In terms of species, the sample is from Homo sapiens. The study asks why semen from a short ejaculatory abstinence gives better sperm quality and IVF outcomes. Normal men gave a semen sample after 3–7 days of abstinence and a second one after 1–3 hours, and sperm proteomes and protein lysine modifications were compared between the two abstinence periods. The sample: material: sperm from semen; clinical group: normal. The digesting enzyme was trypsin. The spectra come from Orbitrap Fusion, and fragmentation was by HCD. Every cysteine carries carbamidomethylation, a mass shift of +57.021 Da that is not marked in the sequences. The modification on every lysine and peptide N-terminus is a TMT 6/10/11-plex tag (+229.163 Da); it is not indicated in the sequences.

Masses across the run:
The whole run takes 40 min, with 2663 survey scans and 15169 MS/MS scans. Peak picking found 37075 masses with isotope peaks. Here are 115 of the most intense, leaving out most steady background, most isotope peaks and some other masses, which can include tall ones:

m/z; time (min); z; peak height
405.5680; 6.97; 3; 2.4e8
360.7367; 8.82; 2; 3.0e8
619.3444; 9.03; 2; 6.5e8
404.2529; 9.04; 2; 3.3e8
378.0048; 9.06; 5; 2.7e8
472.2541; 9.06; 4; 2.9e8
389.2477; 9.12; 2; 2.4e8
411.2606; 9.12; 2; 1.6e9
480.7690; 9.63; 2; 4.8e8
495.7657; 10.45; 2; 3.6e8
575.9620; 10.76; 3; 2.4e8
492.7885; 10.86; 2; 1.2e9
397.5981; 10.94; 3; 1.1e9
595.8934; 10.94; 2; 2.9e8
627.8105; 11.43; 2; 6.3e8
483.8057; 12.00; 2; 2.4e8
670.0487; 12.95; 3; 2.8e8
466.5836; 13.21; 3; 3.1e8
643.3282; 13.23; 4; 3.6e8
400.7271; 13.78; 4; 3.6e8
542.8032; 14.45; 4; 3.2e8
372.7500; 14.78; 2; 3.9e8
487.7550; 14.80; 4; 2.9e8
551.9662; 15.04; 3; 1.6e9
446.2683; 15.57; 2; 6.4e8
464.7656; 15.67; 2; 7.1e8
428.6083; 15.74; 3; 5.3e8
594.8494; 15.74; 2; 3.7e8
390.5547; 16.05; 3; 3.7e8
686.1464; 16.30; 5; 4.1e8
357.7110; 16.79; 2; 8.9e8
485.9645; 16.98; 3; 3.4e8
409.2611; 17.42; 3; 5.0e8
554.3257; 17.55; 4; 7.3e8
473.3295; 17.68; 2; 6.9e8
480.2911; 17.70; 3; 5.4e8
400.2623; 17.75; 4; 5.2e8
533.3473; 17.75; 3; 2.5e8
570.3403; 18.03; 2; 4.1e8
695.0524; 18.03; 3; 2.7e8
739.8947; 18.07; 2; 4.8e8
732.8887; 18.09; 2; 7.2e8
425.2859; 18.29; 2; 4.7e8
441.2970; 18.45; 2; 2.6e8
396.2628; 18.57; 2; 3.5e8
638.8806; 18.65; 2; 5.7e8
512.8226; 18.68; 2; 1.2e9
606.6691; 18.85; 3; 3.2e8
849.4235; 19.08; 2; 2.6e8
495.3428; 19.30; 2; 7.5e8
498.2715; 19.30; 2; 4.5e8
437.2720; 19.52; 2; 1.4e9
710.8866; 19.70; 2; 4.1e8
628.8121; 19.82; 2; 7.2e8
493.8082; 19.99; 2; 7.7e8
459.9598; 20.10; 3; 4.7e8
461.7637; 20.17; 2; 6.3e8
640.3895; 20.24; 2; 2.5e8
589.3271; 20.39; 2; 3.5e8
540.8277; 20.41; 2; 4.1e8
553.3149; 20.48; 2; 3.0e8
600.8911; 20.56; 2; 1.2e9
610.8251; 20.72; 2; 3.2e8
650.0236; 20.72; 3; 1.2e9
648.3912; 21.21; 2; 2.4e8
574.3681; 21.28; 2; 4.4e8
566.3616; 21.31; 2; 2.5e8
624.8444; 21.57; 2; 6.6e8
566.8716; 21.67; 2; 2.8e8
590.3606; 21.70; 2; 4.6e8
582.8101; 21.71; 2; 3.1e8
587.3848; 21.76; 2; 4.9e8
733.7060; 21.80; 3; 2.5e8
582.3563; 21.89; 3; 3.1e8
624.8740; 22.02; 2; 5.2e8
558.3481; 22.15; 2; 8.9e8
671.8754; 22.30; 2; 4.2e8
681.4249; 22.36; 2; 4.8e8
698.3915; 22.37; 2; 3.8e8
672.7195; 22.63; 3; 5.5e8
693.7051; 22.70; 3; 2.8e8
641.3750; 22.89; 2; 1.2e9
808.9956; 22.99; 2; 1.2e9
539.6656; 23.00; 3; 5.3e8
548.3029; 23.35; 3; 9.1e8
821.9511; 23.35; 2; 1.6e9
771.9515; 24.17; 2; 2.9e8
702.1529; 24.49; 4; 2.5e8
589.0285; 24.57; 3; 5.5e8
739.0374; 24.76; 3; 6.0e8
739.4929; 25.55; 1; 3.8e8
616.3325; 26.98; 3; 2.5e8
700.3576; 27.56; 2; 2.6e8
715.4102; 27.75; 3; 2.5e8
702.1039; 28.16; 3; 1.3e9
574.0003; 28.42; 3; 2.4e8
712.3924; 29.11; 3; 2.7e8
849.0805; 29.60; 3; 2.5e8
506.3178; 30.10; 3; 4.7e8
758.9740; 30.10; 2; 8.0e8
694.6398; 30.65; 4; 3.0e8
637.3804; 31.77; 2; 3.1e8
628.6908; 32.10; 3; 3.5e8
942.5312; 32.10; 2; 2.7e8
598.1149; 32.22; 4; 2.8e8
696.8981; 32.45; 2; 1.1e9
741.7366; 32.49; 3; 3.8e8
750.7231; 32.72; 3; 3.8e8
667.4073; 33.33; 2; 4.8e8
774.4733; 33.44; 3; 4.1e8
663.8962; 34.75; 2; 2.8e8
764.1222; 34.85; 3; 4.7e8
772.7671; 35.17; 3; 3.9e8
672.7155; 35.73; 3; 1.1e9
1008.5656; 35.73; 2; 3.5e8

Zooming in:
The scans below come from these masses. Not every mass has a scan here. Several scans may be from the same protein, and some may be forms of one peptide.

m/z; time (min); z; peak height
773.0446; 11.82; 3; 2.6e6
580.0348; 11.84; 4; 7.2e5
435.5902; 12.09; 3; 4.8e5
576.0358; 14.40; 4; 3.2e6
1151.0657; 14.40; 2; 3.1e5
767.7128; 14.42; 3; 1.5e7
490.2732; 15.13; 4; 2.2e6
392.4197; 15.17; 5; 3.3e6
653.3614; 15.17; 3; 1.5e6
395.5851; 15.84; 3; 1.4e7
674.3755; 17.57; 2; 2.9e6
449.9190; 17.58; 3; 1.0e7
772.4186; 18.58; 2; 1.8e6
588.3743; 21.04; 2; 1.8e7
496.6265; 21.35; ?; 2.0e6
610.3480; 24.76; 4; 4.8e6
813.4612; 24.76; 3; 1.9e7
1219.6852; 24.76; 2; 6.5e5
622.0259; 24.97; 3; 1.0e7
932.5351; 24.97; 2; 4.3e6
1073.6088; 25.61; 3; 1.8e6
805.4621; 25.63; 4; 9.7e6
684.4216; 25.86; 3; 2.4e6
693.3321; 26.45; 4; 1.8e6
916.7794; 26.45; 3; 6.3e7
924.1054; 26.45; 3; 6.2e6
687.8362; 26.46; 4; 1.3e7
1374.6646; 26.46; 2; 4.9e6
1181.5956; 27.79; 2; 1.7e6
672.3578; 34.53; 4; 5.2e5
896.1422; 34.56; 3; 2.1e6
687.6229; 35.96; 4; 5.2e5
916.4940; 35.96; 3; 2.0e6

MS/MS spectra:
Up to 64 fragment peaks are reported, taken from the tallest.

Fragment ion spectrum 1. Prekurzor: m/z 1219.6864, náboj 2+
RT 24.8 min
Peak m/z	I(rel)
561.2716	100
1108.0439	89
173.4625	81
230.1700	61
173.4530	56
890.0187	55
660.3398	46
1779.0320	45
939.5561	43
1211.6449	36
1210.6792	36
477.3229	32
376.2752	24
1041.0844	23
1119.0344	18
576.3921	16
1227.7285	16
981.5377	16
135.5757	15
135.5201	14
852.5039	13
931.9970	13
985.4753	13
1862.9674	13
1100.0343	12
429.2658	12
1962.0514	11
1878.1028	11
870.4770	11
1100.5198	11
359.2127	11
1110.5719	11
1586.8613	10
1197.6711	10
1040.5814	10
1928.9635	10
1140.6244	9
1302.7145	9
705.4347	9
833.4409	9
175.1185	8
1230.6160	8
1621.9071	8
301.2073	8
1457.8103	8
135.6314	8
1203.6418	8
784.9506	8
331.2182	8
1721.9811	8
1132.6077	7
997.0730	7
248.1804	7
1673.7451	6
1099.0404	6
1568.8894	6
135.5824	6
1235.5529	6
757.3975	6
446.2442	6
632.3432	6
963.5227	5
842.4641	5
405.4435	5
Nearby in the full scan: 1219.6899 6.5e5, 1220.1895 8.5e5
Likeliest peptide: ESDVPLKTEEFEVTK
Match probability: 99%
Source protein: Myeloid-derived growth factor (MYDGF, Q969H8)
Annotation: 230.1700: cleaved tag, 331.2182: a1, 359.2127: b1, 376.2752: y1, 446.2442: b2, 477.3229: y2, 561.2716: b3, 576.3921: y3, 632.3432: a4, 660.3398: b4, 705.4347: y4, 757.3975: b5, 784.9506: y9++, 852.5039: y5, 870.4770: b6, 890.0187: y11++, 931.9970: b12++, 939.5561: y12++, 963.5227: y6-H2O, 981.5377: y6, 997.0730: y13++, 1040.5814: y14++, 1041.0844: y14++ iso1, 1210.6792: p-H2O++, 1211.6449: y8, 1227.7285: b7, 1457.8103: b9, 1568.8894: y9, 1586.8613: b10, 1779.0320: y11, 1862.9674: b12, 1878.1028: y12, 1962.0514: b13

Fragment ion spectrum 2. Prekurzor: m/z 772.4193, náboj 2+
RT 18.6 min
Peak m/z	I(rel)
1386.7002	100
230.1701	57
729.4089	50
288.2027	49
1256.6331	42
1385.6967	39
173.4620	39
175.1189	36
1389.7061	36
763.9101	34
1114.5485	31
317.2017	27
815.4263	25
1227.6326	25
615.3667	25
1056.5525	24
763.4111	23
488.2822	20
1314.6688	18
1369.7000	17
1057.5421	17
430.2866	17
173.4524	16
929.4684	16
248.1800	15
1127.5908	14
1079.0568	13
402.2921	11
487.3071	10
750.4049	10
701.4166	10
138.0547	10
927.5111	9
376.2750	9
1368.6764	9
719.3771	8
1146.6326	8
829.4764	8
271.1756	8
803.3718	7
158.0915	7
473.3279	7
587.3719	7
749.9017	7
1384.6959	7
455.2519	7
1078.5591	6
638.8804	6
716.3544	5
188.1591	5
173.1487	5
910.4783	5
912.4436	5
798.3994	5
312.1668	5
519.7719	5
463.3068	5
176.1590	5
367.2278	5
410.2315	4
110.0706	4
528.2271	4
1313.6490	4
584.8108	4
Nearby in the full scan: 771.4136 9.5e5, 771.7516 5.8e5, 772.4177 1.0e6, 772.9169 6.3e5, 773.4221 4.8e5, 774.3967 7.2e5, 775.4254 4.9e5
Likeliest peptide: SLGQNPTEAELR
Match probability: 99%
Source protein: Calmodulin-like protein 3 (CALML3, P27482)
Annotation: 158.0915: y1-NH3, 175.1189: y1, 230.1701: cleaved tag, 271.1756: y2-NH3, 288.2027: y2, 317.2017: b1, 402.2921: a2, 430.2866: b2, 487.3071: b3, 488.2822: y4, 528.2271: PTEAE internal, 587.3719: a4, 615.3667: b4, 701.4166: a5, 729.4089: b5, 763.4111: p-H2O++, 763.9101: p-NH3++, 798.3994: y7-NH3, 815.4263: y7, 910.4783: b7-NH3, 912.4436: y8-NH3, 927.5111: b7, 929.4684: y8, 1056.5525: b8, 1114.5485: y10, 1127.5908: b9, 1227.6326: y11, 1256.6331: b10

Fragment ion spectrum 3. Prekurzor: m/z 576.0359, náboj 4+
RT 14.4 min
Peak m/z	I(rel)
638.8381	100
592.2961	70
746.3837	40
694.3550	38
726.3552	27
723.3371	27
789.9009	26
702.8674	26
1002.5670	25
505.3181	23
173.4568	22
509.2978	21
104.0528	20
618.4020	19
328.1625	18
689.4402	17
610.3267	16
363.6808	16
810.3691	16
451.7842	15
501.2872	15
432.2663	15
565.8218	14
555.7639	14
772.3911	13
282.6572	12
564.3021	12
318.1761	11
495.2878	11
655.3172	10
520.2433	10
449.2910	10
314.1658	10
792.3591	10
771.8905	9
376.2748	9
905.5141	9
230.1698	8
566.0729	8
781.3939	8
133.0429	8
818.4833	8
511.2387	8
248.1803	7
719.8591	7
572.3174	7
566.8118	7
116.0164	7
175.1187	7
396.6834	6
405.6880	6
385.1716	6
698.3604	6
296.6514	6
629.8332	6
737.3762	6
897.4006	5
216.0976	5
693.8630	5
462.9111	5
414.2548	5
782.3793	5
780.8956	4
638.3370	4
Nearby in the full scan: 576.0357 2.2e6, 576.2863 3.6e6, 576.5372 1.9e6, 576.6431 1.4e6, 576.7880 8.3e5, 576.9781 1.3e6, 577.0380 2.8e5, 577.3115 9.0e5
Likeliest peptide: TTCMSSQGSDDEQIKR
Match probability: 99%
Source protein: Septin-10 (SEPTIN10, Q9P0V9)
Annotation: 104.0528: imm. M, 133.0429: imm. C(cam), 175.1187: y1, 216.0976: SQ internal, 230.1698: cleaved tag, 414.2548: b2-H2O, 432.2663: b2, 451.7842: y5++, 509.2978: y6++, 564.3021: a3, 566.8118: y7++, 592.2961: b3, 610.3267: y8++, 629.8332: y9-H2O++, 638.8381: y9++, 693.8630: y10-H2O++, 694.3550: y10-NH3++, 702.8674: y10++, 723.3371: b4, 737.3762: y11-H2O++, 746.3837: y11++, 780.8956: y12-H2O++, 781.3939: y12-NH3++, 782.3793: a5, 789.9009: y12++, 792.3591: b5-H2O, 810.3691: b5, 897.4006: b6
Probable second peptide in the scan: AGHCAPSEAIEK/3 at m/z 576.64, with 376.2748: y1, 495.2878: b3, 505.3181: y2, 618.4020: y3, 655.3172: b4, 689.4402: y4, 726.3552: b5, 818.4833: y5, 905.5141: y6, 1002.5670: y7

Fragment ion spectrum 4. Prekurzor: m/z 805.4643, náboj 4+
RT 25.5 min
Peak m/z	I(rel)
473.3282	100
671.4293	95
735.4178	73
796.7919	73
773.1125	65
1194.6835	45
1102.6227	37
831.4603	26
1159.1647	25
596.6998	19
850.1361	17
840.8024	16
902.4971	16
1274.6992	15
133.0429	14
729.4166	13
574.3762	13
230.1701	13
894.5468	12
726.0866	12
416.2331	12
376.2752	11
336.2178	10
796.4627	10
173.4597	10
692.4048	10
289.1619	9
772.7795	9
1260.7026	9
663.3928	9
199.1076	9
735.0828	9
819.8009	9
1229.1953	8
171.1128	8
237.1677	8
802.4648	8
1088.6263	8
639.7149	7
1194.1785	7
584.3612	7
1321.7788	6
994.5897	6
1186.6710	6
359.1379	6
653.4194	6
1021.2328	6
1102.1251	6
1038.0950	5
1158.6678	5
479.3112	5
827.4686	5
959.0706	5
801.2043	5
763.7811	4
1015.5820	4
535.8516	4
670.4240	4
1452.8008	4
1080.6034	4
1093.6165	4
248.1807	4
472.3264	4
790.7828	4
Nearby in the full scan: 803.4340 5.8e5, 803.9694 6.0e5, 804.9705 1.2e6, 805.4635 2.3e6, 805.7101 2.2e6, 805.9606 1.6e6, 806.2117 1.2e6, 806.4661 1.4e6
Likeliest peptide: KLQELSSKADEASELACPTPK
Match probability: 90%
Source protein: Fatty acid synthase (FASN, P49327)
Annotation: 133.0429: imm. C(cam), 171.1128: PT-CO internal, 199.1076: PT internal, 230.1701: cleaved tag, 237.1677: y2++, 336.2178: y4++, 359.1379: CPT internal, 376.2752: y1, 416.2331: y5++, 473.3282: y2, 479.3112: b4++, 535.8516: b5++, 574.3762: y3, 596.6998: b10+++, 639.7149: b11+++, 653.4194: y4-H2O, 663.3928: b12+++, 671.4293: y4, 692.4048: b13+++, 735.4178: b14+++, 773.1125: b15+++, 796.7919: b16+++, 801.2043: p-NH3++++, 831.4603: y5, 850.1361: b17+++, 894.5468: b10++, 902.4971: y6, 959.0706: b11++, 994.5897: b12++, 1015.5820: y7, 1038.0950: b13++, 1093.6165: b14-H2O++, 1102.6227: b14++, 1159.1647: b15++, 1194.6835: b16++, 1274.6992: b17++

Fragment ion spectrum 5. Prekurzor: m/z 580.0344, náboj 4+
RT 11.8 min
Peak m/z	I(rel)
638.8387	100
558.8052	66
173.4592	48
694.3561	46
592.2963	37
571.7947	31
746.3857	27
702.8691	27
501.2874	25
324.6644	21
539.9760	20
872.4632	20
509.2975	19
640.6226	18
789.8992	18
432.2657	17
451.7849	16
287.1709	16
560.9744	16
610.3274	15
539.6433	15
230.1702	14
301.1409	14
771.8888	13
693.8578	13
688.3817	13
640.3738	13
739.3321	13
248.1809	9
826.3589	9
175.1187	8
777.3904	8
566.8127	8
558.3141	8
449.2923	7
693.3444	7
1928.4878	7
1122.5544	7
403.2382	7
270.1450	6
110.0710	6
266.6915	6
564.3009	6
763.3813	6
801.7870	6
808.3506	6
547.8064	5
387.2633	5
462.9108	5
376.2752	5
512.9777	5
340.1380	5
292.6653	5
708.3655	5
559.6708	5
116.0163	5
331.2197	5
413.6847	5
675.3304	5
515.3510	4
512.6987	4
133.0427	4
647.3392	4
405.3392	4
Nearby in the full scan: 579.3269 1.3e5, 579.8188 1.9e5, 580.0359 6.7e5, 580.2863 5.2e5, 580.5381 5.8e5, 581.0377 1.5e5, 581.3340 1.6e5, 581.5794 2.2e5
Against scan 3, this peptide measures about 15.99 Da heavier. The peaks in common include that scan's y5++, y6++, y7++, y8++, y9++, y10++, y11++ and y12++. Moved by the same mass: that scan's b4 to 739.3321, b5 to 826.3589.
Likeliest peptide: TTCM(ox)SSQGSDDEQIKR
Match probability: 99%
Source protein: Septin-10 (SEPTIN10, Q9P0V9)
Annotation: 133.0427: imm. C(cam), 175.1187: y1, 230.1702: cleaved tag, 266.6915: y2++, 331.2197: b1, 387.2633: y4++, 432.2657: b2, 451.7849: y5++, 509.2975: y6++, 515.3510: y2-NH3, 564.3009: a3, 566.8127: y7++, 592.2963: b3, 610.3274: y8++, 638.8387: y9++, 675.3304: b4-CH4SO, 693.8578: y10-H2O++, 694.3561: y10-NH3++, 702.8691: y10++, 739.3321: b4, 746.3857: y11++, 789.8992: y12++, 808.3506: b5-H2O, 826.3589: b5

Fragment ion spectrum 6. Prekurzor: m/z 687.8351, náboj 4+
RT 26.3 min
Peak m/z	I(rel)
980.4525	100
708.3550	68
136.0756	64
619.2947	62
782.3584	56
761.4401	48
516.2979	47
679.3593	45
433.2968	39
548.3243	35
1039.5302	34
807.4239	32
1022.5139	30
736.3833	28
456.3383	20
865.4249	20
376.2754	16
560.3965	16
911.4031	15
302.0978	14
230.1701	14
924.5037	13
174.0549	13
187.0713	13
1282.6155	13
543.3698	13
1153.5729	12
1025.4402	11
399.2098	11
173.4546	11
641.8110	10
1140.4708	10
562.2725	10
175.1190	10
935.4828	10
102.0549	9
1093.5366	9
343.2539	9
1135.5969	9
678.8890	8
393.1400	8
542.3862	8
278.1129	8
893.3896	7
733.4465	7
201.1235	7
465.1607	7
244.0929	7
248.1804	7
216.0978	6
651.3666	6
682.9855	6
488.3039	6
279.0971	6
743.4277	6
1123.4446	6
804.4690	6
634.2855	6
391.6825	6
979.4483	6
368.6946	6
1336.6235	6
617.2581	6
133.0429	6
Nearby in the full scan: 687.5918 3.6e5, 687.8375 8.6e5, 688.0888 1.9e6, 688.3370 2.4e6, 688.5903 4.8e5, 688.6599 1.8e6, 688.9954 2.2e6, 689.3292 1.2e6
Likeliest peptide: TGGAYGEDLGADYNLSQVCDGK
Match probability: 99%
Source protein: Fatty acid synthase (FASN, P49327)
Annotation: 102.0549: imm. E, 133.0429: imm. C(cam), 136.0756: imm. Y, 187.0713: GE internal, 201.1235: LS internal, 216.0978: SQ internal, 230.1701: cleaved tag, 244.0929: GAD internal, 278.1129: YN internal, 279.0971: DY internal, 302.0978: GED internal, 376.2754: y1, 393.1400: DYN internal, 433.2968: y2, 465.1607: YGED internal, 488.3039: a4, 516.2979: b4, 548.3243: y3, 651.3666: a5, 679.3593: b5, 708.3550: y4, 736.3833: b6, 807.4239: y5, 865.4249: b7, 935.4828: y6, 980.4525: b8, 1022.5139: y7, 1093.5366: b9, 1135.5969: y8, 1336.6235: b12

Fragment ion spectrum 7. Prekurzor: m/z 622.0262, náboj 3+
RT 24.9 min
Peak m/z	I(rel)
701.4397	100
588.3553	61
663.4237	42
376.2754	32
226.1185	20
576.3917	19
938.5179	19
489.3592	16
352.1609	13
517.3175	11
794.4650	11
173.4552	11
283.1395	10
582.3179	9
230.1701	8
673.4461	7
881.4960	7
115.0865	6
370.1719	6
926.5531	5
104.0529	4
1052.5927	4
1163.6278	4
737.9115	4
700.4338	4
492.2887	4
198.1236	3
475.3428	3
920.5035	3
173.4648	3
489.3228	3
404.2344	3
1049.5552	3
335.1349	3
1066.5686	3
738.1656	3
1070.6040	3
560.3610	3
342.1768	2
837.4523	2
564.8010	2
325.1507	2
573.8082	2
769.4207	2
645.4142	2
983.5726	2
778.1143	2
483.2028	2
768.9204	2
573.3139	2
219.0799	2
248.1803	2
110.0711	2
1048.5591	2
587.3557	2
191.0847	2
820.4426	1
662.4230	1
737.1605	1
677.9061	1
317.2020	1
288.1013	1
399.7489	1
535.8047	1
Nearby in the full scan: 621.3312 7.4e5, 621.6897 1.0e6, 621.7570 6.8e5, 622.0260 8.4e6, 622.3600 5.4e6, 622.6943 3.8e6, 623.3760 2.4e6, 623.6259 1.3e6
Likeliest peptide: SSIALPQGSMSSIK
Match probability: 99%
Source protein: Isoform 2 of Testis-expressed basic protein 1 (TSBP1, Q5SRN2-2) (or a close relative)
Annotation: 104.0529: imm. M, 191.0847: SM-CO internal, 198.1236: PQ-CO internal, 219.0799: SM internal, 226.1185: PQ internal, 230.1701: cleaved tag, 283.1395: PQG internal, 317.2020: b1, 370.1719: PQGS internal, 376.2754: y1, 404.2344: b2, 489.3228: a3, 489.3592: y2, 517.3175: b3, 560.3610: a4, 573.3139: y9-H2O++, 573.8082: y9-NH3++, 576.3917: y3, 582.3179: y9++, 588.3553: b4, 645.4142: y4-H2O, 663.4237: y4, 673.4461: a5, 701.4397: b5, 794.4650: y5, 881.4960: y6, 920.5035: y7-H2O, 926.5531: b7, 938.5179: y7, 983.5726: b8, 1048.5591: y8-H2O, 1049.5552: y8-NH3, 1052.5927: b9-H2O, 1066.5686: y8, 1070.6040: b9, 1163.6278: y9

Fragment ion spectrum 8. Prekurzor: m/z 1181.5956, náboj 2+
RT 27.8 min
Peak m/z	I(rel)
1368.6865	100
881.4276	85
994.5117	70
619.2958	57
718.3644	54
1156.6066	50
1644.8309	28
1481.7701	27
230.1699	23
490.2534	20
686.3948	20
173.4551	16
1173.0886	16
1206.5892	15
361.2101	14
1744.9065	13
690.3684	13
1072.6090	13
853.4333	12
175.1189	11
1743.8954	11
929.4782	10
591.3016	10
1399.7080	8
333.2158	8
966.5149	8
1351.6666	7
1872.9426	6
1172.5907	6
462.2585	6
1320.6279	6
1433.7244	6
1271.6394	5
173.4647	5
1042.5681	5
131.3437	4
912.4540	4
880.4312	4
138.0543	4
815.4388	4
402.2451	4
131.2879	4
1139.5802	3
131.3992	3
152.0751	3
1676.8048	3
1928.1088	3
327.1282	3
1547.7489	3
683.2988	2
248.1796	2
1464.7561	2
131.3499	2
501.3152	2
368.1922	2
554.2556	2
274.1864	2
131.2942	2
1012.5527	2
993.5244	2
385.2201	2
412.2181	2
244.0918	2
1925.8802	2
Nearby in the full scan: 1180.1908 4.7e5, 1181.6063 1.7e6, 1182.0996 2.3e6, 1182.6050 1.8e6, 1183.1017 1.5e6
Likeliest peptide: MEEVYLPDNINEGQVQVR
Match probability: 99%
Source protein: Prostaglandin reductase 2 (PTGR2, Q8N8N7)
Annotation: 175.1189: y1, 230.1699: cleaved tag, 244.0918: NE internal, 274.1864: y2, 327.1282: PDN internal, 333.2158: a1, 361.2101: b1, 385.2201: y3-NH3, 402.2451: y3, 462.2585: a2, 490.2534: b2, 501.3152: y4, 554.2556: PDNIN internal, 591.3016: a3, 619.2958: b3, 683.2988: PDNINE internal, 686.3948: y6, 690.3684: a4, 718.3644: b4, 815.4388: y7, 853.4333: a5, 881.4276: b5, 912.4540: y8-NH3, 929.4782: y8, 966.5149: a6, 994.5117: b6, 1042.5681: y9, 1139.5802: y10-NH3, 1156.6066: y10, 1172.5907: p-H2O++, 1173.0886: p-NH3++, 1206.5892: b8, 1271.6394: y11, 1320.6279: b9, 1351.6666: y12-NH3, 1368.6865: y12, 1433.7244: b10, 1464.7561: y13-NH3, 1481.7701: y13, 1547.7489: b11, 1644.8309: y14, 1676.8048: b12, 1743.8954: y15, 1744.9065: y15 iso1, 1872.9426: y16

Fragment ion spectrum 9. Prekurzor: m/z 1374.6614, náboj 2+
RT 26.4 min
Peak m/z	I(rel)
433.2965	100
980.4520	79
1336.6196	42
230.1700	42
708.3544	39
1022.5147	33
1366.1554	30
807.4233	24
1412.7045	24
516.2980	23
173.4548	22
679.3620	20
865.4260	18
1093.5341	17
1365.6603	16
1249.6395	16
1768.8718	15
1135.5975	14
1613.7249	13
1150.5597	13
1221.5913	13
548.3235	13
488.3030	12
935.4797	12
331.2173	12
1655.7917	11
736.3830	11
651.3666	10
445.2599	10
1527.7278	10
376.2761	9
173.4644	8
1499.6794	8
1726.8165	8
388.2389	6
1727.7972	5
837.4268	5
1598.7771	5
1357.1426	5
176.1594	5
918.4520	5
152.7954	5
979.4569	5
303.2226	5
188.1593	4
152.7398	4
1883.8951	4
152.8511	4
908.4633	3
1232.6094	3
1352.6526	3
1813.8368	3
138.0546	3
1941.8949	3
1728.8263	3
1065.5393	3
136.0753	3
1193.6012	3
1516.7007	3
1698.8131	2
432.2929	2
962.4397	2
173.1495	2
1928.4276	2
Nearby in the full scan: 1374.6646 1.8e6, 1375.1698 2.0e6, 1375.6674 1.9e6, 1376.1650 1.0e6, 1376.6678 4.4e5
The same neutral mass as scan 6, in a different charge state and at about the same time. Recurring here: scan 6's y1, y2, y3, y4, y5, y6, y7 and y8.
Likeliest peptide: TGGAYGEDLGADYNLSQVCDGK
Match probability: 99%
Source protein: Fatty acid synthase (FASN, P49327)
Annotation: 136.0753: imm. Y, 230.1700: cleaved tag, 303.2226: a1, 331.2173: b1, 376.2761: y1, 388.2389: b2, 433.2965: y2, 445.2599: b3, 488.3030: a4, 516.2980: b4, 548.3235: y3, 651.3666: a5, 679.3620: b5, 708.3544: y4, 736.3830: b6, 807.4233: y5, 837.4268: a7, 865.4260: b7, 918.4520: y6-NH3, 935.4797: y6, 962.4397: b8-H2O, 980.4520: b8, 1022.5147: y7, 1065.5393: a9, 1093.5341: b9, 1135.5975: y8, 1150.5597: b10, 1193.6012: a11, 1221.5913: b11, 1232.6094: y9-NH3, 1249.6395: y9, 1336.6196: b12, 1365.6603: p-H2O++, 1366.1554: p-NH3++, 1412.7045: y10, 1499.6794: b13, 1527.7278: y11, 1598.7771: y12, 1613.7249: b14, 1655.7917: y13, 1698.8131: a15, 1726.8165: b15, 1768.8718: y14, 1813.8368: b16, 1883.8951: y15, 1941.8949: b17

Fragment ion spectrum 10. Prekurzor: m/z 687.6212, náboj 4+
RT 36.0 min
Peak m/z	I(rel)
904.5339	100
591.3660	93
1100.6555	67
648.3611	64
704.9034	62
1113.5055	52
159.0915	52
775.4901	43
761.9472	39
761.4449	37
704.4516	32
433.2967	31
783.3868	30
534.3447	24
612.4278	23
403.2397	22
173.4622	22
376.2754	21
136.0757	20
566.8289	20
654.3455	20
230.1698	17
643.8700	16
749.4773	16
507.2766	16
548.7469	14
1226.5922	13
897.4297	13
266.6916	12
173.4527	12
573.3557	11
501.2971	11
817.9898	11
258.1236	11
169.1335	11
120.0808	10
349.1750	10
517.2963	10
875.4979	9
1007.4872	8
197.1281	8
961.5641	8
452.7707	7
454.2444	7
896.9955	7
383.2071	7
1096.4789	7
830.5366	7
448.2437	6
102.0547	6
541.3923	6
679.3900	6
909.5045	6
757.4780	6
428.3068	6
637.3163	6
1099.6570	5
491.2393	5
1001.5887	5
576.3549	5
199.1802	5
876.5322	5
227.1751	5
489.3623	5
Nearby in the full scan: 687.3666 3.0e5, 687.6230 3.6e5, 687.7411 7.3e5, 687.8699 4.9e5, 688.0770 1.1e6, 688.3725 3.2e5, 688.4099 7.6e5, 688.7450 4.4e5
Likeliest peptide: NYFENTDILIYVIDSADRK
Match probability: 99%
Source protein: ADP-ribosylation factor-like protein 3 (ARL3, P36405)
Annotation: 102.0547: imm. E, 120.0808: imm. F, 136.0757: imm. Y, 230.1698: cleaved tag, 266.6916: y2++, 376.2754: y1, 403.2397: y5++, 507.2766: b2, 517.2963: y7++, 566.8289: y8++, 637.3163: b3-NH3, 648.3611: y9++, 654.3455: b3, 704.9034: y10++, 761.4449: y11++, 761.9472: y11++ iso1, 783.3868: b4, 817.9898: y12++, 875.4979: y13++, 897.4297: b5, 1096.4789: b7-NH3, 1113.5055: b7, 1226.5922: b8

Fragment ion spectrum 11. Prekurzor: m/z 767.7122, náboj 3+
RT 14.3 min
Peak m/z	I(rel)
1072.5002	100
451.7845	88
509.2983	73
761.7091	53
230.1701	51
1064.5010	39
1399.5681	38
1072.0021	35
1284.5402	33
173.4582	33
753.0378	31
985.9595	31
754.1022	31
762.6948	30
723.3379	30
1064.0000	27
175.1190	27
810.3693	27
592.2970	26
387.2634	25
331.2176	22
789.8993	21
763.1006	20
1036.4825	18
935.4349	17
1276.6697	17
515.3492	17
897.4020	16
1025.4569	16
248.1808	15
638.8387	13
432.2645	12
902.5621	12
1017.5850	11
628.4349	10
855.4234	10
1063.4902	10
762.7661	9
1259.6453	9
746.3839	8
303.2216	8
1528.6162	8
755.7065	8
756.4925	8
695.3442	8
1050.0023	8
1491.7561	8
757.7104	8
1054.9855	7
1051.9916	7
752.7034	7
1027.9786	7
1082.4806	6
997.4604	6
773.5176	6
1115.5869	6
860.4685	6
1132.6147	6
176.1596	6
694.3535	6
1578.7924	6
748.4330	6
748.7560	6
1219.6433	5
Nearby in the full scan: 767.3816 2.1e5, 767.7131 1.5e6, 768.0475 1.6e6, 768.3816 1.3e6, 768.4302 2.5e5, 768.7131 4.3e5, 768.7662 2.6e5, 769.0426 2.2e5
The same neutral mass as scan 3, in a different charge state and at about the same time. Recurring here: that scan's b5, b6, y1, y5++, y6++, y9++, y11++ and y12++.
Likeliest peptide: TTCMSSQGSDDEQIKR
Match probability: 99%
Source protein: Septin-10 (SEPTIN10, Q9P0V9)
Annotation: 175.1190: y1, 230.1701: cleaved tag, 303.2216: a1, 331.2176: b1, 387.2634: y4++, 432.2645: b2, 451.7845: y5++, 509.2983: y6++, 515.3492: y2-NH3, 592.2970: b3, 628.4349: y3-NH3, 638.8387: y9++, 694.3535: y10-NH3++, 695.3442: a4, 723.3379: b4, 746.3839: y11++, 756.4925: y4-NH3, 761.7091: p-H2O+++, 773.5176: y4, 789.8993: y12++, 810.3693: b5, 855.4234: y13++, 897.4020: b6, 902.5621: y5, 935.4349: y14++, 985.9595: y15++, 997.4604: a7, 1017.5850: y6, 1025.4569: b7, 1064.0000: b15++, 1064.5010: b15++ iso1, 1082.4806: b8, 1115.5869: y7-NH3, 1132.6147: y7, 1219.6433: y8, 1259.6453: y9-NH3, 1276.6697: y9, 1284.5402: b10, 1399.5681: b11, 1491.7561: y11, 1528.6162: b12, 1578.7924: y12

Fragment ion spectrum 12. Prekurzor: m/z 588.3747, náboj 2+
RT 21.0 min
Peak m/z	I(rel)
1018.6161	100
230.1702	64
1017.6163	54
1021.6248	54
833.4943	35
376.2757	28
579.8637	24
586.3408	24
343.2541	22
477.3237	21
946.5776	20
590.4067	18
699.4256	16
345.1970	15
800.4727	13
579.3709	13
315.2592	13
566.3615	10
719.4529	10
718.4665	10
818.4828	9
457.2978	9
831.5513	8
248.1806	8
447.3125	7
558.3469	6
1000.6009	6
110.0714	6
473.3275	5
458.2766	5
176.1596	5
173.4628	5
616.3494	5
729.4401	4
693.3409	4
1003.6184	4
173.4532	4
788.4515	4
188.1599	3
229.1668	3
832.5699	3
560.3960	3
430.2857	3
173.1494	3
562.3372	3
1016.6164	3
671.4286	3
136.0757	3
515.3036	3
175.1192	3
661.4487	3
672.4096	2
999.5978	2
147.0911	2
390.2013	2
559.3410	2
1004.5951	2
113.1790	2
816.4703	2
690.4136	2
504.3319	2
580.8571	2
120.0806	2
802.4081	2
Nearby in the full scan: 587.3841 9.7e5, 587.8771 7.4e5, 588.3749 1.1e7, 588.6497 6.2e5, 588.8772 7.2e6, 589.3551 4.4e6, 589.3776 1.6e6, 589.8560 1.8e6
Likeliest peptide: DLGAITK
Match probability: 98%
Source protein: Phosphoacetylglucosamine mutase (PGM3, O95394) (or a close relative)
Annotation: 230.1702: cleaved tag, 345.1970: b1, 376.2757: y1, 430.2857: a2, 458.2766: b2, 477.3237: y2, 515.3036: b3, 558.3469: a4, 579.3709: p-H2O++, 579.8637: p-NH3++, 586.3408: b4, 590.4067: y3, 661.4487: y4, 671.4286: a5, 699.4256: b5, 718.4665: y5, 800.4727: b6, 831.5513: y6

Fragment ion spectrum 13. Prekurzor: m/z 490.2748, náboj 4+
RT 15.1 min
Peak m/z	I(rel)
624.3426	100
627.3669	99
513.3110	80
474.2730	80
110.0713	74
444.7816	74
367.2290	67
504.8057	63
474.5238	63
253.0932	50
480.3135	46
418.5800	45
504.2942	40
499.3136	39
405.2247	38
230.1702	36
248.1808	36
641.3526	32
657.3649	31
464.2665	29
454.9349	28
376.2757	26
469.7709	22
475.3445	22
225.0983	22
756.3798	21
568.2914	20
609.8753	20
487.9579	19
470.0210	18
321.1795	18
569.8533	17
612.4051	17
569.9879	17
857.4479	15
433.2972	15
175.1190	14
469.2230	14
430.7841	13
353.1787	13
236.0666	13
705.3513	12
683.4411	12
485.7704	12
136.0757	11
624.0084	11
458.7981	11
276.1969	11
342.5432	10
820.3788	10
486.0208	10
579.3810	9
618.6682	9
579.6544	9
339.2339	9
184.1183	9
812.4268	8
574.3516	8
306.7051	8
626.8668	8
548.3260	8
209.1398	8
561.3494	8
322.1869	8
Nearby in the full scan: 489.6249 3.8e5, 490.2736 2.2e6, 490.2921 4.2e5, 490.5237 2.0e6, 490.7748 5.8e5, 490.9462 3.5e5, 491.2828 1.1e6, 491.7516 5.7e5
Likeliest peptide: TKAEHLDHVM(ox)FR
Match probability: 99%
Source protein: Phosphoacetylglucosamine mutase (PGM3, O95394)
Annotation: 110.0713: imm. H, 175.1190: y1, 230.1702: cleaved tag, 321.1795: y5-CH4SO++, 322.1869: y2, 342.5432: b5+++, 353.1787: y5++, 405.2247: y3-CH4SO, 418.5800: b7+++, 444.7816: b4++, 464.2665: b8+++, 469.2230: y3, 474.2730: p-CH4SO++++, 474.5238: p-CH4SO++++ iso1, 485.7704: p-H2O++++, 486.0208: p-NH3++++, 504.2942: y4-CH4SO, 513.3110: b5++, 568.2914: y4, 569.8533: b6++, 627.3669: b7++, 641.3526: y5-CH4SO, 705.3513: y5, 756.3798: y6-CH4SO, 820.3788: y6

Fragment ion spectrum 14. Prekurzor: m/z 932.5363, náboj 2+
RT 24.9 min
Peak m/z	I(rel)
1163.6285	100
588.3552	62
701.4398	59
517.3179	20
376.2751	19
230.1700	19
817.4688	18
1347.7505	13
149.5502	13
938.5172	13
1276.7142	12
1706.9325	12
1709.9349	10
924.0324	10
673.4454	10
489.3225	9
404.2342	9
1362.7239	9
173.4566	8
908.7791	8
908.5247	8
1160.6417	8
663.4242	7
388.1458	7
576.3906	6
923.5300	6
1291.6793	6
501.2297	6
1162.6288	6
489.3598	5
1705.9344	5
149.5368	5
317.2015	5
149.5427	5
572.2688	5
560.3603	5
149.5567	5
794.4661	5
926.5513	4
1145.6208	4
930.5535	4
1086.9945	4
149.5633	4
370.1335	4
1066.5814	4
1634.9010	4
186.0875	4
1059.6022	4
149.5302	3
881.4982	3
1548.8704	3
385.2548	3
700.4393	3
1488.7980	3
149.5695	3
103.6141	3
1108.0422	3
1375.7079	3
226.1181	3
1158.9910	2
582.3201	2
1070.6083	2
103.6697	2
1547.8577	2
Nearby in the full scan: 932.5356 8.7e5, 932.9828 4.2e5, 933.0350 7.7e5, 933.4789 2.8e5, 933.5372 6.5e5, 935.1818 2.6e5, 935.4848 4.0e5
The same neutral mass as scan 7, in a different charge state and at about the same time. Recurring here: that scan's y3, y4, y5, y6, y7, y8, y9 and y9++.
Likeliest peptide: SSIALPQGSMSSIK
Match probability: 99%
Source protein: Isoform 2 of Testis-expressed basic protein 1 (TSBP1, Q5SRN2-2) (or a close relative)
Annotation: 186.0875: QG internal, 226.1181: PQ internal, 230.1700: cleaved tag, 317.2015: b1, 376.2751: y1, 404.2342: b2, 489.3225: a3, 489.3598: y2, 517.3179: b3, 560.3603: a4, 576.3906: y3, 582.3201: y9++, 588.3552: b4, 663.4242: y4, 673.4454: a5, 701.4398: b5, 794.4661: y5, 881.4982: y6, 923.5300: p-H2O++, 924.0324: p-H2O++ iso1, 926.5513: b7, 938.5172: y7, 1066.5814: y8, 1070.6083: b9, 1145.6208: y9-H2O, 1163.6285: y9, 1276.7142: y10, 1347.7505: y11, 1375.7079: b12, 1488.7980: b13, 1547.8577: y13, 1548.8704: y13 iso1

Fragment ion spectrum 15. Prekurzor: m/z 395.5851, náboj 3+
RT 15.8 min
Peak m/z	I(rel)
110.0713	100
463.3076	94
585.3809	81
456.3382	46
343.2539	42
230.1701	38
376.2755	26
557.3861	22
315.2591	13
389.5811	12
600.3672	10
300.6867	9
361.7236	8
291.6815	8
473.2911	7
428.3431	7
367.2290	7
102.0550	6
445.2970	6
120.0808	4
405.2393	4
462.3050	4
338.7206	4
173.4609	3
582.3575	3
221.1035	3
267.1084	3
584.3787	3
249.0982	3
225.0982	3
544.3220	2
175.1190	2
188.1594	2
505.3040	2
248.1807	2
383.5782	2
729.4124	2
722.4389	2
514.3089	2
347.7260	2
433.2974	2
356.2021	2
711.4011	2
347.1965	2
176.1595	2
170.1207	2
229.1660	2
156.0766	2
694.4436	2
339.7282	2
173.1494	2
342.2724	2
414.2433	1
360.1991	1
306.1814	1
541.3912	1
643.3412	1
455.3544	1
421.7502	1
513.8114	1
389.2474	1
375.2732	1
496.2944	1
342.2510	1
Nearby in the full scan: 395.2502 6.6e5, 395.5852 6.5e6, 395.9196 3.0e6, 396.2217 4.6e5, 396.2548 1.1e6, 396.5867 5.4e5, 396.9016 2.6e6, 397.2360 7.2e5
Likeliest peptide: unidentified

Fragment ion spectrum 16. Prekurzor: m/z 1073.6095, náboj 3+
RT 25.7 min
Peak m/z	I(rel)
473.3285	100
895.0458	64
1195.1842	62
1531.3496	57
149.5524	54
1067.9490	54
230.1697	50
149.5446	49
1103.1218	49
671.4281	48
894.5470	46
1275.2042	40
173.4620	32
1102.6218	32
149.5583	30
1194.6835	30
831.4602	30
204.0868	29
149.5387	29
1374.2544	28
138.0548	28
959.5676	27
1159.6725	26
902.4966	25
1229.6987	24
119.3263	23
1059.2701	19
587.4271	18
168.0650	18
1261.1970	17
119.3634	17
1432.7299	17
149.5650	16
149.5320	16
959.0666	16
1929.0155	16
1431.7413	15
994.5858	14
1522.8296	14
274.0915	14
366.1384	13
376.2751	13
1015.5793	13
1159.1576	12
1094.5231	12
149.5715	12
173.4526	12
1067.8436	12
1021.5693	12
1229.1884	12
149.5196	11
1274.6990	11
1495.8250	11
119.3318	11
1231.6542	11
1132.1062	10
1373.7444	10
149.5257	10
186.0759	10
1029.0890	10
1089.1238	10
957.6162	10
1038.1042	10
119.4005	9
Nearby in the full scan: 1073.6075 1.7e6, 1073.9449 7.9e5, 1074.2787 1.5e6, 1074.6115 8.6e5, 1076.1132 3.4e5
Same neutral mass as scan 4, at another charge and at about the same time. The peaks in common include scan 4's b16++, b17++, y1, y2, y4, y5, y6 and y7.
Likeliest peptide: KLQELSSKADEASELACPTPK
Match probability: 99%
Source protein: Fatty acid synthase (FASN, P49327)
Annotation: 230.1697: cleaved tag, 376.2751: y1, 473.3285: y2, 587.4271: b1, 671.4281: y4, 831.4602: y5, 894.5470: b10++, 895.0458: b10++ iso1, 902.4966: y6, 957.6162: b4, 959.0666: b11++, 959.5676: b11++ iso1, 994.5858: b12++, 1015.5793: y7, 1029.0890: b13-H2O++, 1038.1042: b13++, 1102.6218: b14++, 1103.1218: b14++ iso1, 1159.1576: b15++, 1194.6835: b16++, 1195.1842: b16++ iso1, 1231.6542: y9, 1274.6990: b17++, 1373.7444: b19++, 1374.2544: b19++ iso1, 1431.7413: y11

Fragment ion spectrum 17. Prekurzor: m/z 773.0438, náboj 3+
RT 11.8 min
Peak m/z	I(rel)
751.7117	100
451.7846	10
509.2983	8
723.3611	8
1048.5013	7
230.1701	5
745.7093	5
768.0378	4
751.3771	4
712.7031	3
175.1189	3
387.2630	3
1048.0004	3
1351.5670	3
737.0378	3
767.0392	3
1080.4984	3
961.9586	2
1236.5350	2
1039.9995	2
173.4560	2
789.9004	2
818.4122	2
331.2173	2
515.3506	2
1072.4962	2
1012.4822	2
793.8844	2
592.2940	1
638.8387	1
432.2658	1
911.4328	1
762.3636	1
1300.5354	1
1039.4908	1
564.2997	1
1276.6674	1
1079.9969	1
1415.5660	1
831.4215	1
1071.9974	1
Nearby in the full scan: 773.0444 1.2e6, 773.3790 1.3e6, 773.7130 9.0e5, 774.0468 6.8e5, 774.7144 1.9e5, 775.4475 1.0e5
Same neutral mass as scan 5, in a different charge state and at about the same time. Shared peaks include scan 5's b2, b3, y1, y4++, y5++, y6++, y9++ and y12++.
Likeliest peptide: TTCM(ox)SSQGSDDEQIKR
Match probability: 99%
Source protein: Septin-10 (SEPTIN10, Q9P0V9)
Annotation: 175.1189: y1, 230.1701: cleaved tag, 331.2173: b1, 387.2630: y4++, 432.2658: b2, 451.7846: y5++, 509.2983: y6++, 515.3506: y2-NH3, 564.2997: a3, 592.2940: b3, 638.8387: y9++, 751.7117: p-CH4SO+++, 762.3636: b5-CH4SO, 767.0392: p-H2O+++, 789.9004: y12++, 1071.9974: b15++, 1072.4962: b15++ iso1, 1236.5350: b10-CH4SO, 1276.6674: y9, 1300.5354: b10, 1351.5670: b11-CH4SO, 1415.5660: b11

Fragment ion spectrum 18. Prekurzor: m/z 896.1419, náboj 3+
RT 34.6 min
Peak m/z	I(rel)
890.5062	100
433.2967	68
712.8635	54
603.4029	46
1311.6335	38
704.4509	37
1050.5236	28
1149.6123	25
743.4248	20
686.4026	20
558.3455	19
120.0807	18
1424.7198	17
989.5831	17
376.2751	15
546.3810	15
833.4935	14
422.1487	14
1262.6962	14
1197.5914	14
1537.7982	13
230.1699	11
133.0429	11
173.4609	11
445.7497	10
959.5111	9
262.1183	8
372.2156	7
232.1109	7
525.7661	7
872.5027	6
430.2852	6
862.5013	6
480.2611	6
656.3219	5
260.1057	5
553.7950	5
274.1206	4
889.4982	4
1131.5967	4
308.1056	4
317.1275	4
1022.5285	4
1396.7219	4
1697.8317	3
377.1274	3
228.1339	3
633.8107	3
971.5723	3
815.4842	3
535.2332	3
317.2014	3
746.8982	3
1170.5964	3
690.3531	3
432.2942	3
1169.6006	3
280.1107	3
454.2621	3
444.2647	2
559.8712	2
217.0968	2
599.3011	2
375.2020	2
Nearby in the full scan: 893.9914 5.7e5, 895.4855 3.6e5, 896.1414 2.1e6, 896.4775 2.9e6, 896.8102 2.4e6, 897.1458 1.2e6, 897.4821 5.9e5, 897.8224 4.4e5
Likeliest peptide: SIQQGFCFNILCVGETGIGK
Match probability: 99%
Source protein: Septin-10 (SEPTIN10, Q9P0V9)
Annotation: 120.0807: imm. F, 133.0429: imm. C(cam), 228.1339: NI internal, 230.1699: cleaved tag, 232.1109: CV-CO internal, 260.1057: CV internal, 262.1183: FN internal, 274.1206: LC internal, 280.1107: FC-CO internal, 308.1056: FC internal, 317.1275: CVG internal, 317.2014: b1, 375.2020: FNI internal, 376.2751: y1, 422.1487: CFN internal, 430.2852: b2, 433.2967: y2, 535.2332: CFNI internal, 546.3810: y3, 558.3455: b3, 603.4029: y4, 686.4026: b4, 704.4509: y5, 743.4248: b5, 815.4842: y6-H2O, 833.4935: y6, 872.5027: y7-H2O, 971.5723: y8-H2O, 989.5831: y8, 1022.5285: a7, 1050.5236: b7, 1131.5967: y9-H2O, 1149.6123: y9, 1169.6006: a8, 1170.5964: a8 iso1, 1197.5914: b8, 1262.6962: y10, 1311.6335: b9, 1396.7219: a10, 1424.7198: b10, 1537.7982: b11, 1697.8317: b12

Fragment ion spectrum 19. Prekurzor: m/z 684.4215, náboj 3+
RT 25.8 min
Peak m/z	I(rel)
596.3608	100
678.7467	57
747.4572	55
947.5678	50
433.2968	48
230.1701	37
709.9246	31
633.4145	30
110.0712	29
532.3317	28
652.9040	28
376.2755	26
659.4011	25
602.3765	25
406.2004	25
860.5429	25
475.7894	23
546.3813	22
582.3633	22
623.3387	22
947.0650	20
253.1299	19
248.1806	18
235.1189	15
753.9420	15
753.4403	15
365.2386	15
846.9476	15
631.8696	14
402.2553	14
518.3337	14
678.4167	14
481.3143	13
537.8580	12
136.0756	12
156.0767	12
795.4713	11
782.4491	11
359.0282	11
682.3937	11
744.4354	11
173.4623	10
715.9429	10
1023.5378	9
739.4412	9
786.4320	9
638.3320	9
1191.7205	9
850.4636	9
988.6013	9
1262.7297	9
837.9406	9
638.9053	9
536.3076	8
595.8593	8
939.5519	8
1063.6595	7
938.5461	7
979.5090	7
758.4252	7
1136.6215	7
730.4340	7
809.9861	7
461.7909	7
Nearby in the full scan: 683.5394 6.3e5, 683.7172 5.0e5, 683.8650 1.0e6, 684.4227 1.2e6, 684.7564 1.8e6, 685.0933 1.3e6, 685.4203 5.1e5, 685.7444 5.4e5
Likeliest peptide: SKEFLQINSLGK
Match probability: 99%
Source protein: Glutathione S-transferase theta-2B (GSTT2B, P0CG30) (or a close relative)
Annotation: 230.1701: cleaved tag, 376.2755: y1, 402.2553: b3++, 433.2968: y2, 475.7894: b4++, 532.3317: b5++, 546.3813: y3, 596.3608: b6++, 633.4145: y4, 652.9040: b7++, 678.4167: p-H2O+++, 678.7467: p-NH3+++, 709.9246: b8++, 730.4340: y5-NH3, 744.4354: b9-H2O++, 747.4572: y5, 753.4403: b9++, 753.9420: b9++ iso1, 809.9861: b10++, 860.5429: y6, 988.6013: y7, 1063.6595: b5, 1191.7205: b6

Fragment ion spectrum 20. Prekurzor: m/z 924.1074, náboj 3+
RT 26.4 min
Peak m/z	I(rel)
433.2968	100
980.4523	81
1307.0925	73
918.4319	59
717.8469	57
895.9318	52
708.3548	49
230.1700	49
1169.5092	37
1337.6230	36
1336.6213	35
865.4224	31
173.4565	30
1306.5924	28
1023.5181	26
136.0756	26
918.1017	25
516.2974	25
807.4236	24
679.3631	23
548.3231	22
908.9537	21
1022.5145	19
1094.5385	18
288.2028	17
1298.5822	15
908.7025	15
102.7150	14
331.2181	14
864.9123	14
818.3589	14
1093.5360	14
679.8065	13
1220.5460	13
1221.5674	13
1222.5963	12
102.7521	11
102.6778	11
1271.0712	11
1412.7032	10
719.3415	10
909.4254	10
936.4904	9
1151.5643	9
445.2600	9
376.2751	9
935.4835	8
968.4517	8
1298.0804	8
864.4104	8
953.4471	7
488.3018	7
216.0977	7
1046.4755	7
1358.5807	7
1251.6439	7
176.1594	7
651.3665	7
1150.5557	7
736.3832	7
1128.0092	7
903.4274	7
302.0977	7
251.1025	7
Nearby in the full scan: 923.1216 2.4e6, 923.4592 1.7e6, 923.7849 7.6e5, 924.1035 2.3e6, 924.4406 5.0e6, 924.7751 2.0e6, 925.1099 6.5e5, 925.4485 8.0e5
Against scan 6, the neutral mass is about 21.99 Da heavier. The peaks in common include that scan's b9, y1, y2, y3, y4, y5, y6 and y7.
Likeliest peptide: TGGAYGEDLGADYNLSQVCDGK plus a sodium ion in place of a proton (+21.982 Da), site not determined
Match probability: 90%
Source protein: Fatty acid synthase (FASN, P49327)
Annotation: 136.0756: imm. Y, 216.0977: SQ internal, 230.1700: cleaved tag, 302.0977: GED internal, 331.2181: b1, 376.2751: y1, 433.2968: y2, 445.2600: b3, 488.3018: a4, 516.2974: b4, 548.3231: y3, 651.3665: a5, 679.3631: b5, 708.3548: y4, 736.3832: b6, 807.4236: y5, 865.4224: b7, 895.9318: y14++, 918.1017: p-H2O+++, 918.4319: p-NH3+++, 935.4835: y6, 953.4471: y15++, 980.4523: b8, 1022.5145: y7, 1046.4755: y17++, 1093.5360: b9, 1094.5385: b9 iso1, 1128.0092: y18++, 1150.5557: b10, 1151.5643: b10 iso1, 1220.5460: y21++, 1412.7032: y10

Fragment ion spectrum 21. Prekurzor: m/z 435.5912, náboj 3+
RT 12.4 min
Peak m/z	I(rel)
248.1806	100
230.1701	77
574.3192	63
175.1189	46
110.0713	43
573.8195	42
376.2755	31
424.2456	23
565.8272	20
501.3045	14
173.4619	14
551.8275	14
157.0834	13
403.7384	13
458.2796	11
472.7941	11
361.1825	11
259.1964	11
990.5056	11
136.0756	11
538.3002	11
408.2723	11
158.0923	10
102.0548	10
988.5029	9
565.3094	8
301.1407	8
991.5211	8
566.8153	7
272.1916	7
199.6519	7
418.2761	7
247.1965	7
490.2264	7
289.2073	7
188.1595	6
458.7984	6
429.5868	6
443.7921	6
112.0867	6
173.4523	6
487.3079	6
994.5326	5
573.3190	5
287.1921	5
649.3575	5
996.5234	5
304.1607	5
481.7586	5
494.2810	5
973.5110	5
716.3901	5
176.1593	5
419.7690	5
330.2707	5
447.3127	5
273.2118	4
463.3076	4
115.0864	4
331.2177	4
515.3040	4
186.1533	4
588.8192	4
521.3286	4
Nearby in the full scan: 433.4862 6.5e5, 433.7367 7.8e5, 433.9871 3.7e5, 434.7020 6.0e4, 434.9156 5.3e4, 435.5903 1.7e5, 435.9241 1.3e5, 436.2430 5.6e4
Likeliest peptide: IDKEGER
Match probability: 99%
Source protein: Activated CDC42 kinase 1 (TNK2, Q07912)
Annotation: 102.0548: imm. E, 112.0867: imm. R-NH3, 158.0923: y1-NH3, 175.1189: y1, 230.1701: cleaved tag, 304.1607: y2, 361.1825: y3, 408.2723: b3++, 424.2456: y5++, 429.5868: p-H2O+++, 458.2796: b2, 472.7941: b4++, 481.7586: y6++, 490.2264: y4, 501.3045: b5++, 565.8272: b6++

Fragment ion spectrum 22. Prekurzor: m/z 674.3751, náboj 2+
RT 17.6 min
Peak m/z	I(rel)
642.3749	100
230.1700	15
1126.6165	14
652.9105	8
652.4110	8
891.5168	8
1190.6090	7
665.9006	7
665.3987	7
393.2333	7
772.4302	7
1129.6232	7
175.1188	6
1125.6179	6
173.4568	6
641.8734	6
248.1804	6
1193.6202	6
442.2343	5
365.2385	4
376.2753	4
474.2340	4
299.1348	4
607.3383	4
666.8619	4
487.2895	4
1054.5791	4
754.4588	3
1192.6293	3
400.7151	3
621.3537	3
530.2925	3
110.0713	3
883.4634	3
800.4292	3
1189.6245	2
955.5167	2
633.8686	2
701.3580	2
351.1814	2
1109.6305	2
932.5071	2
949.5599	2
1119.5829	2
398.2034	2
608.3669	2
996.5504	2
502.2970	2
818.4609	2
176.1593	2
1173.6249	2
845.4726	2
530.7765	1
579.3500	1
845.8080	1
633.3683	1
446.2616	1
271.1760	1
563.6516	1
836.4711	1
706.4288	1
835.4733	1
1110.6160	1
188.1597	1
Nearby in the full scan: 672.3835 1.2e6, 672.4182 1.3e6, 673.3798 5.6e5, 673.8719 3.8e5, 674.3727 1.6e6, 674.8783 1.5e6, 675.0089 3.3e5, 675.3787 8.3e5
Likeliest peptide: YHGNVM(ox)LLR
Match probability: 90%
Source protein: Fatty acid synthase (FASN, P49327)
Annotation: 110.0713: imm. H, 175.1188: y1, 230.1700: cleaved tag, 271.1760: y2-NH3, 351.1814: b4++, 365.2385: a1, 393.2333: b1, 400.7151: b5++, 474.2340: b6++, 502.2970: a2, 530.2925: b2, 530.7765: b7++, 642.3749: p-CH4SO++, 701.3580: b4, 754.4588: y7-CH4SO, 772.4302: a5, 800.4292: b5, 818.4609: y7, 883.4634: b6-CH4SO, 891.5168: y8-CH4SO, 955.5167: y8, 996.5504: b7-CH4SO, 1109.6305: b8-CH4SO, 1173.6249: b8

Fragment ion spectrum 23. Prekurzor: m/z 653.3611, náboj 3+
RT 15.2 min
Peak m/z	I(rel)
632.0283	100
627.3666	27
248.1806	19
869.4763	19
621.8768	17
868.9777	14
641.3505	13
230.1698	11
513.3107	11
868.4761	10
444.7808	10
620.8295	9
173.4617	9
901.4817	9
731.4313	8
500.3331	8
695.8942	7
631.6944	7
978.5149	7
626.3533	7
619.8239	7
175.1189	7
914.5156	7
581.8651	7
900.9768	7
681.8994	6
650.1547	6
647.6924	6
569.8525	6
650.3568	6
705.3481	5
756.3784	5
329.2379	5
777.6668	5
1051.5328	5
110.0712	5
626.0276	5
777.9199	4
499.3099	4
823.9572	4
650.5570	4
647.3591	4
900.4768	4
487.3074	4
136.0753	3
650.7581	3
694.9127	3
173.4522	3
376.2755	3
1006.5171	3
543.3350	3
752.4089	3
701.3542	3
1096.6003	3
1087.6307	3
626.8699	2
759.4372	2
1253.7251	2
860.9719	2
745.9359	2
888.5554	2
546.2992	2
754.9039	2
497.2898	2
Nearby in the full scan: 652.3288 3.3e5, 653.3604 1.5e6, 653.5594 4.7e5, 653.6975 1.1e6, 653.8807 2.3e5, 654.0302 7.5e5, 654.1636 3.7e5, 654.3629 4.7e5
Same neutral mass as scan 13, in a different charge state and at about the same time. Shared peaks include scan 13's b4++, b5++, b6++, b7++, y1 and y5.
Likeliest peptide: TKAEHLDHVM(ox)FR
Match probability: 99%
Source protein: Phosphoacetylglucosamine mutase (PGM3, O95394)
Annotation: 110.0712: imm. H, 175.1189: y1, 230.1698: cleaved tag, 444.7808: b4++, 513.3107: b5++, 569.8525: b6++, 627.3666: b7++, 632.0283: p-CH4SO+++, 641.3505: y5-CH4SO, 647.3591: p-H2O+++, 647.6924: p-H2O+++ iso1, 695.8942: b8++, 705.3481: y5, 756.3784: y6-CH4SO, 888.5554: b4, 1006.5171: y8-CH4SO, 1253.7251: b7

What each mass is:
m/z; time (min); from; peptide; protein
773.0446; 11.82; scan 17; TTCM(ox)SSQGSDDEQIKR; SEPTIN10
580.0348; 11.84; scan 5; TTCM(ox)SSQGSDDEQIKR; SEPTIN10
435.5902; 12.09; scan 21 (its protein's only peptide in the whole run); IDKEGER; TNK2 (rests on one peptide)
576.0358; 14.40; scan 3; TTCMSSQGSDDEQIKR; SEPTIN10
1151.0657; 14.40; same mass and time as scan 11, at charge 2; TTCMSSQGSDDEQIKR; SEPTIN10
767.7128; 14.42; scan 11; TTCMSSQGSDDEQIKR; SEPTIN10
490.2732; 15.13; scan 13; TKAEHLDHVM(ox)FR; PGM3
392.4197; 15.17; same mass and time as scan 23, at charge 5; TKAEHLDHVM(ox)FR; PGM3
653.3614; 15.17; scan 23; TKAEHLDHVM(ox)FR; PGM3
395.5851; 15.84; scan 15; no label; -
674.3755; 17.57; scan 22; YHGNVM(ox)LLR; FASN
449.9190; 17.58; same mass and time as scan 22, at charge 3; YHGNVM(ox)LLR; FASN
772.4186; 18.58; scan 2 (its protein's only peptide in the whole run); SLGQNPTEAELR; CALML3 (rests on one peptide)
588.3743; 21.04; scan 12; DLGAITK; PGM3 (or a close relative)
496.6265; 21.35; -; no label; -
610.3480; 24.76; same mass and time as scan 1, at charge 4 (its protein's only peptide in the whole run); ESDVPLKTEEFEVTK; MYDGF (rests on one peptide)
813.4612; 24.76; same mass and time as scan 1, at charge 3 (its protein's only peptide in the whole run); ESDVPLKTEEFEVTK; MYDGF (rests on one peptide)
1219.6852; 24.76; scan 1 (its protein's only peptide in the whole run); ESDVPLKTEEFEVTK; MYDGF (rests on one peptide)
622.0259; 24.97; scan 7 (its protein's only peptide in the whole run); SSIALPQGSMSSIK; TSBP1 (or a close relative) (rests on one peptide)
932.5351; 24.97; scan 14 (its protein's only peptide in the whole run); SSIALPQGSMSSIK; TSBP1 (or a close relative) (rests on one peptide)
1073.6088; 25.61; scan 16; KLQELSSKADEASELACPTPK; FASN
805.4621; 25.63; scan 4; KLQELSSKADEASELACPTPK; FASN
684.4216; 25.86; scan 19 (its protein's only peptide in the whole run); SKEFLQINSLGK; GSTT2B (or a close relative) (rests on one peptide)
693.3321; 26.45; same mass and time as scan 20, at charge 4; TGGAYGEDLGADYNLSQVCDGK and a sodium ion in place of a proton (+21.982 Da), position not fixed by the fragments; FASN
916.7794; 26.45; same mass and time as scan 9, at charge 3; TGGAYGEDLGADYNLSQVCDGK; FASN
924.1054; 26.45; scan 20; TGGAYGEDLGADYNLSQVCDGK with a sodium ion in place of a proton (+21.982 Da) (unlocalised); FASN
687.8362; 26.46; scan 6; TGGAYGEDLGADYNLSQVCDGK; FASN
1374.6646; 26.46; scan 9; TGGAYGEDLGADYNLSQVCDGK; FASN
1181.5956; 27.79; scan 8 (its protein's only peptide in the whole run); MEEVYLPDNINEGQVQVR; PTGR2 (rests on one peptide)
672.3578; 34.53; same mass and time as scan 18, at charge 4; SIQQGFCFNILCVGETGIGK; SEPTIN10
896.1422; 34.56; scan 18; SIQQGFCFNILCVGETGIGK; SEPTIN10
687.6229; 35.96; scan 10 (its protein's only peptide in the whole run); NYFENTDILIYVIDSADRK; ARL3 (rests on one peptide)
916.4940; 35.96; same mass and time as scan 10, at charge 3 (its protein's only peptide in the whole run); NYFENTDILIYVIDSADRK; ARL3 (rests on one peptide)

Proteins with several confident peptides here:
- Scans 3, 5, 11, 17 and 18: 2 peptides of Septin-10 (SEPTIN10, Q9P0V9). These scans cover residues 20-35 and 60-79 of its 454 residues.
- Scans 4, 6, 9, 16, 20 and 22: 3 peptides of Fatty acid synthase (FASN, P49327). These scans cover residues 2186-2206, 2439-2447 and 2450-2471 of its 2511 residues.
- Scans 12, 13 and 23: 2 peptides of Phosphoacetylglucosamine mutase (PGM3, O95394). These scans cover residues 2-8 and 30-41 of its 542 residues. 1 of the peptides could also come from a close relative.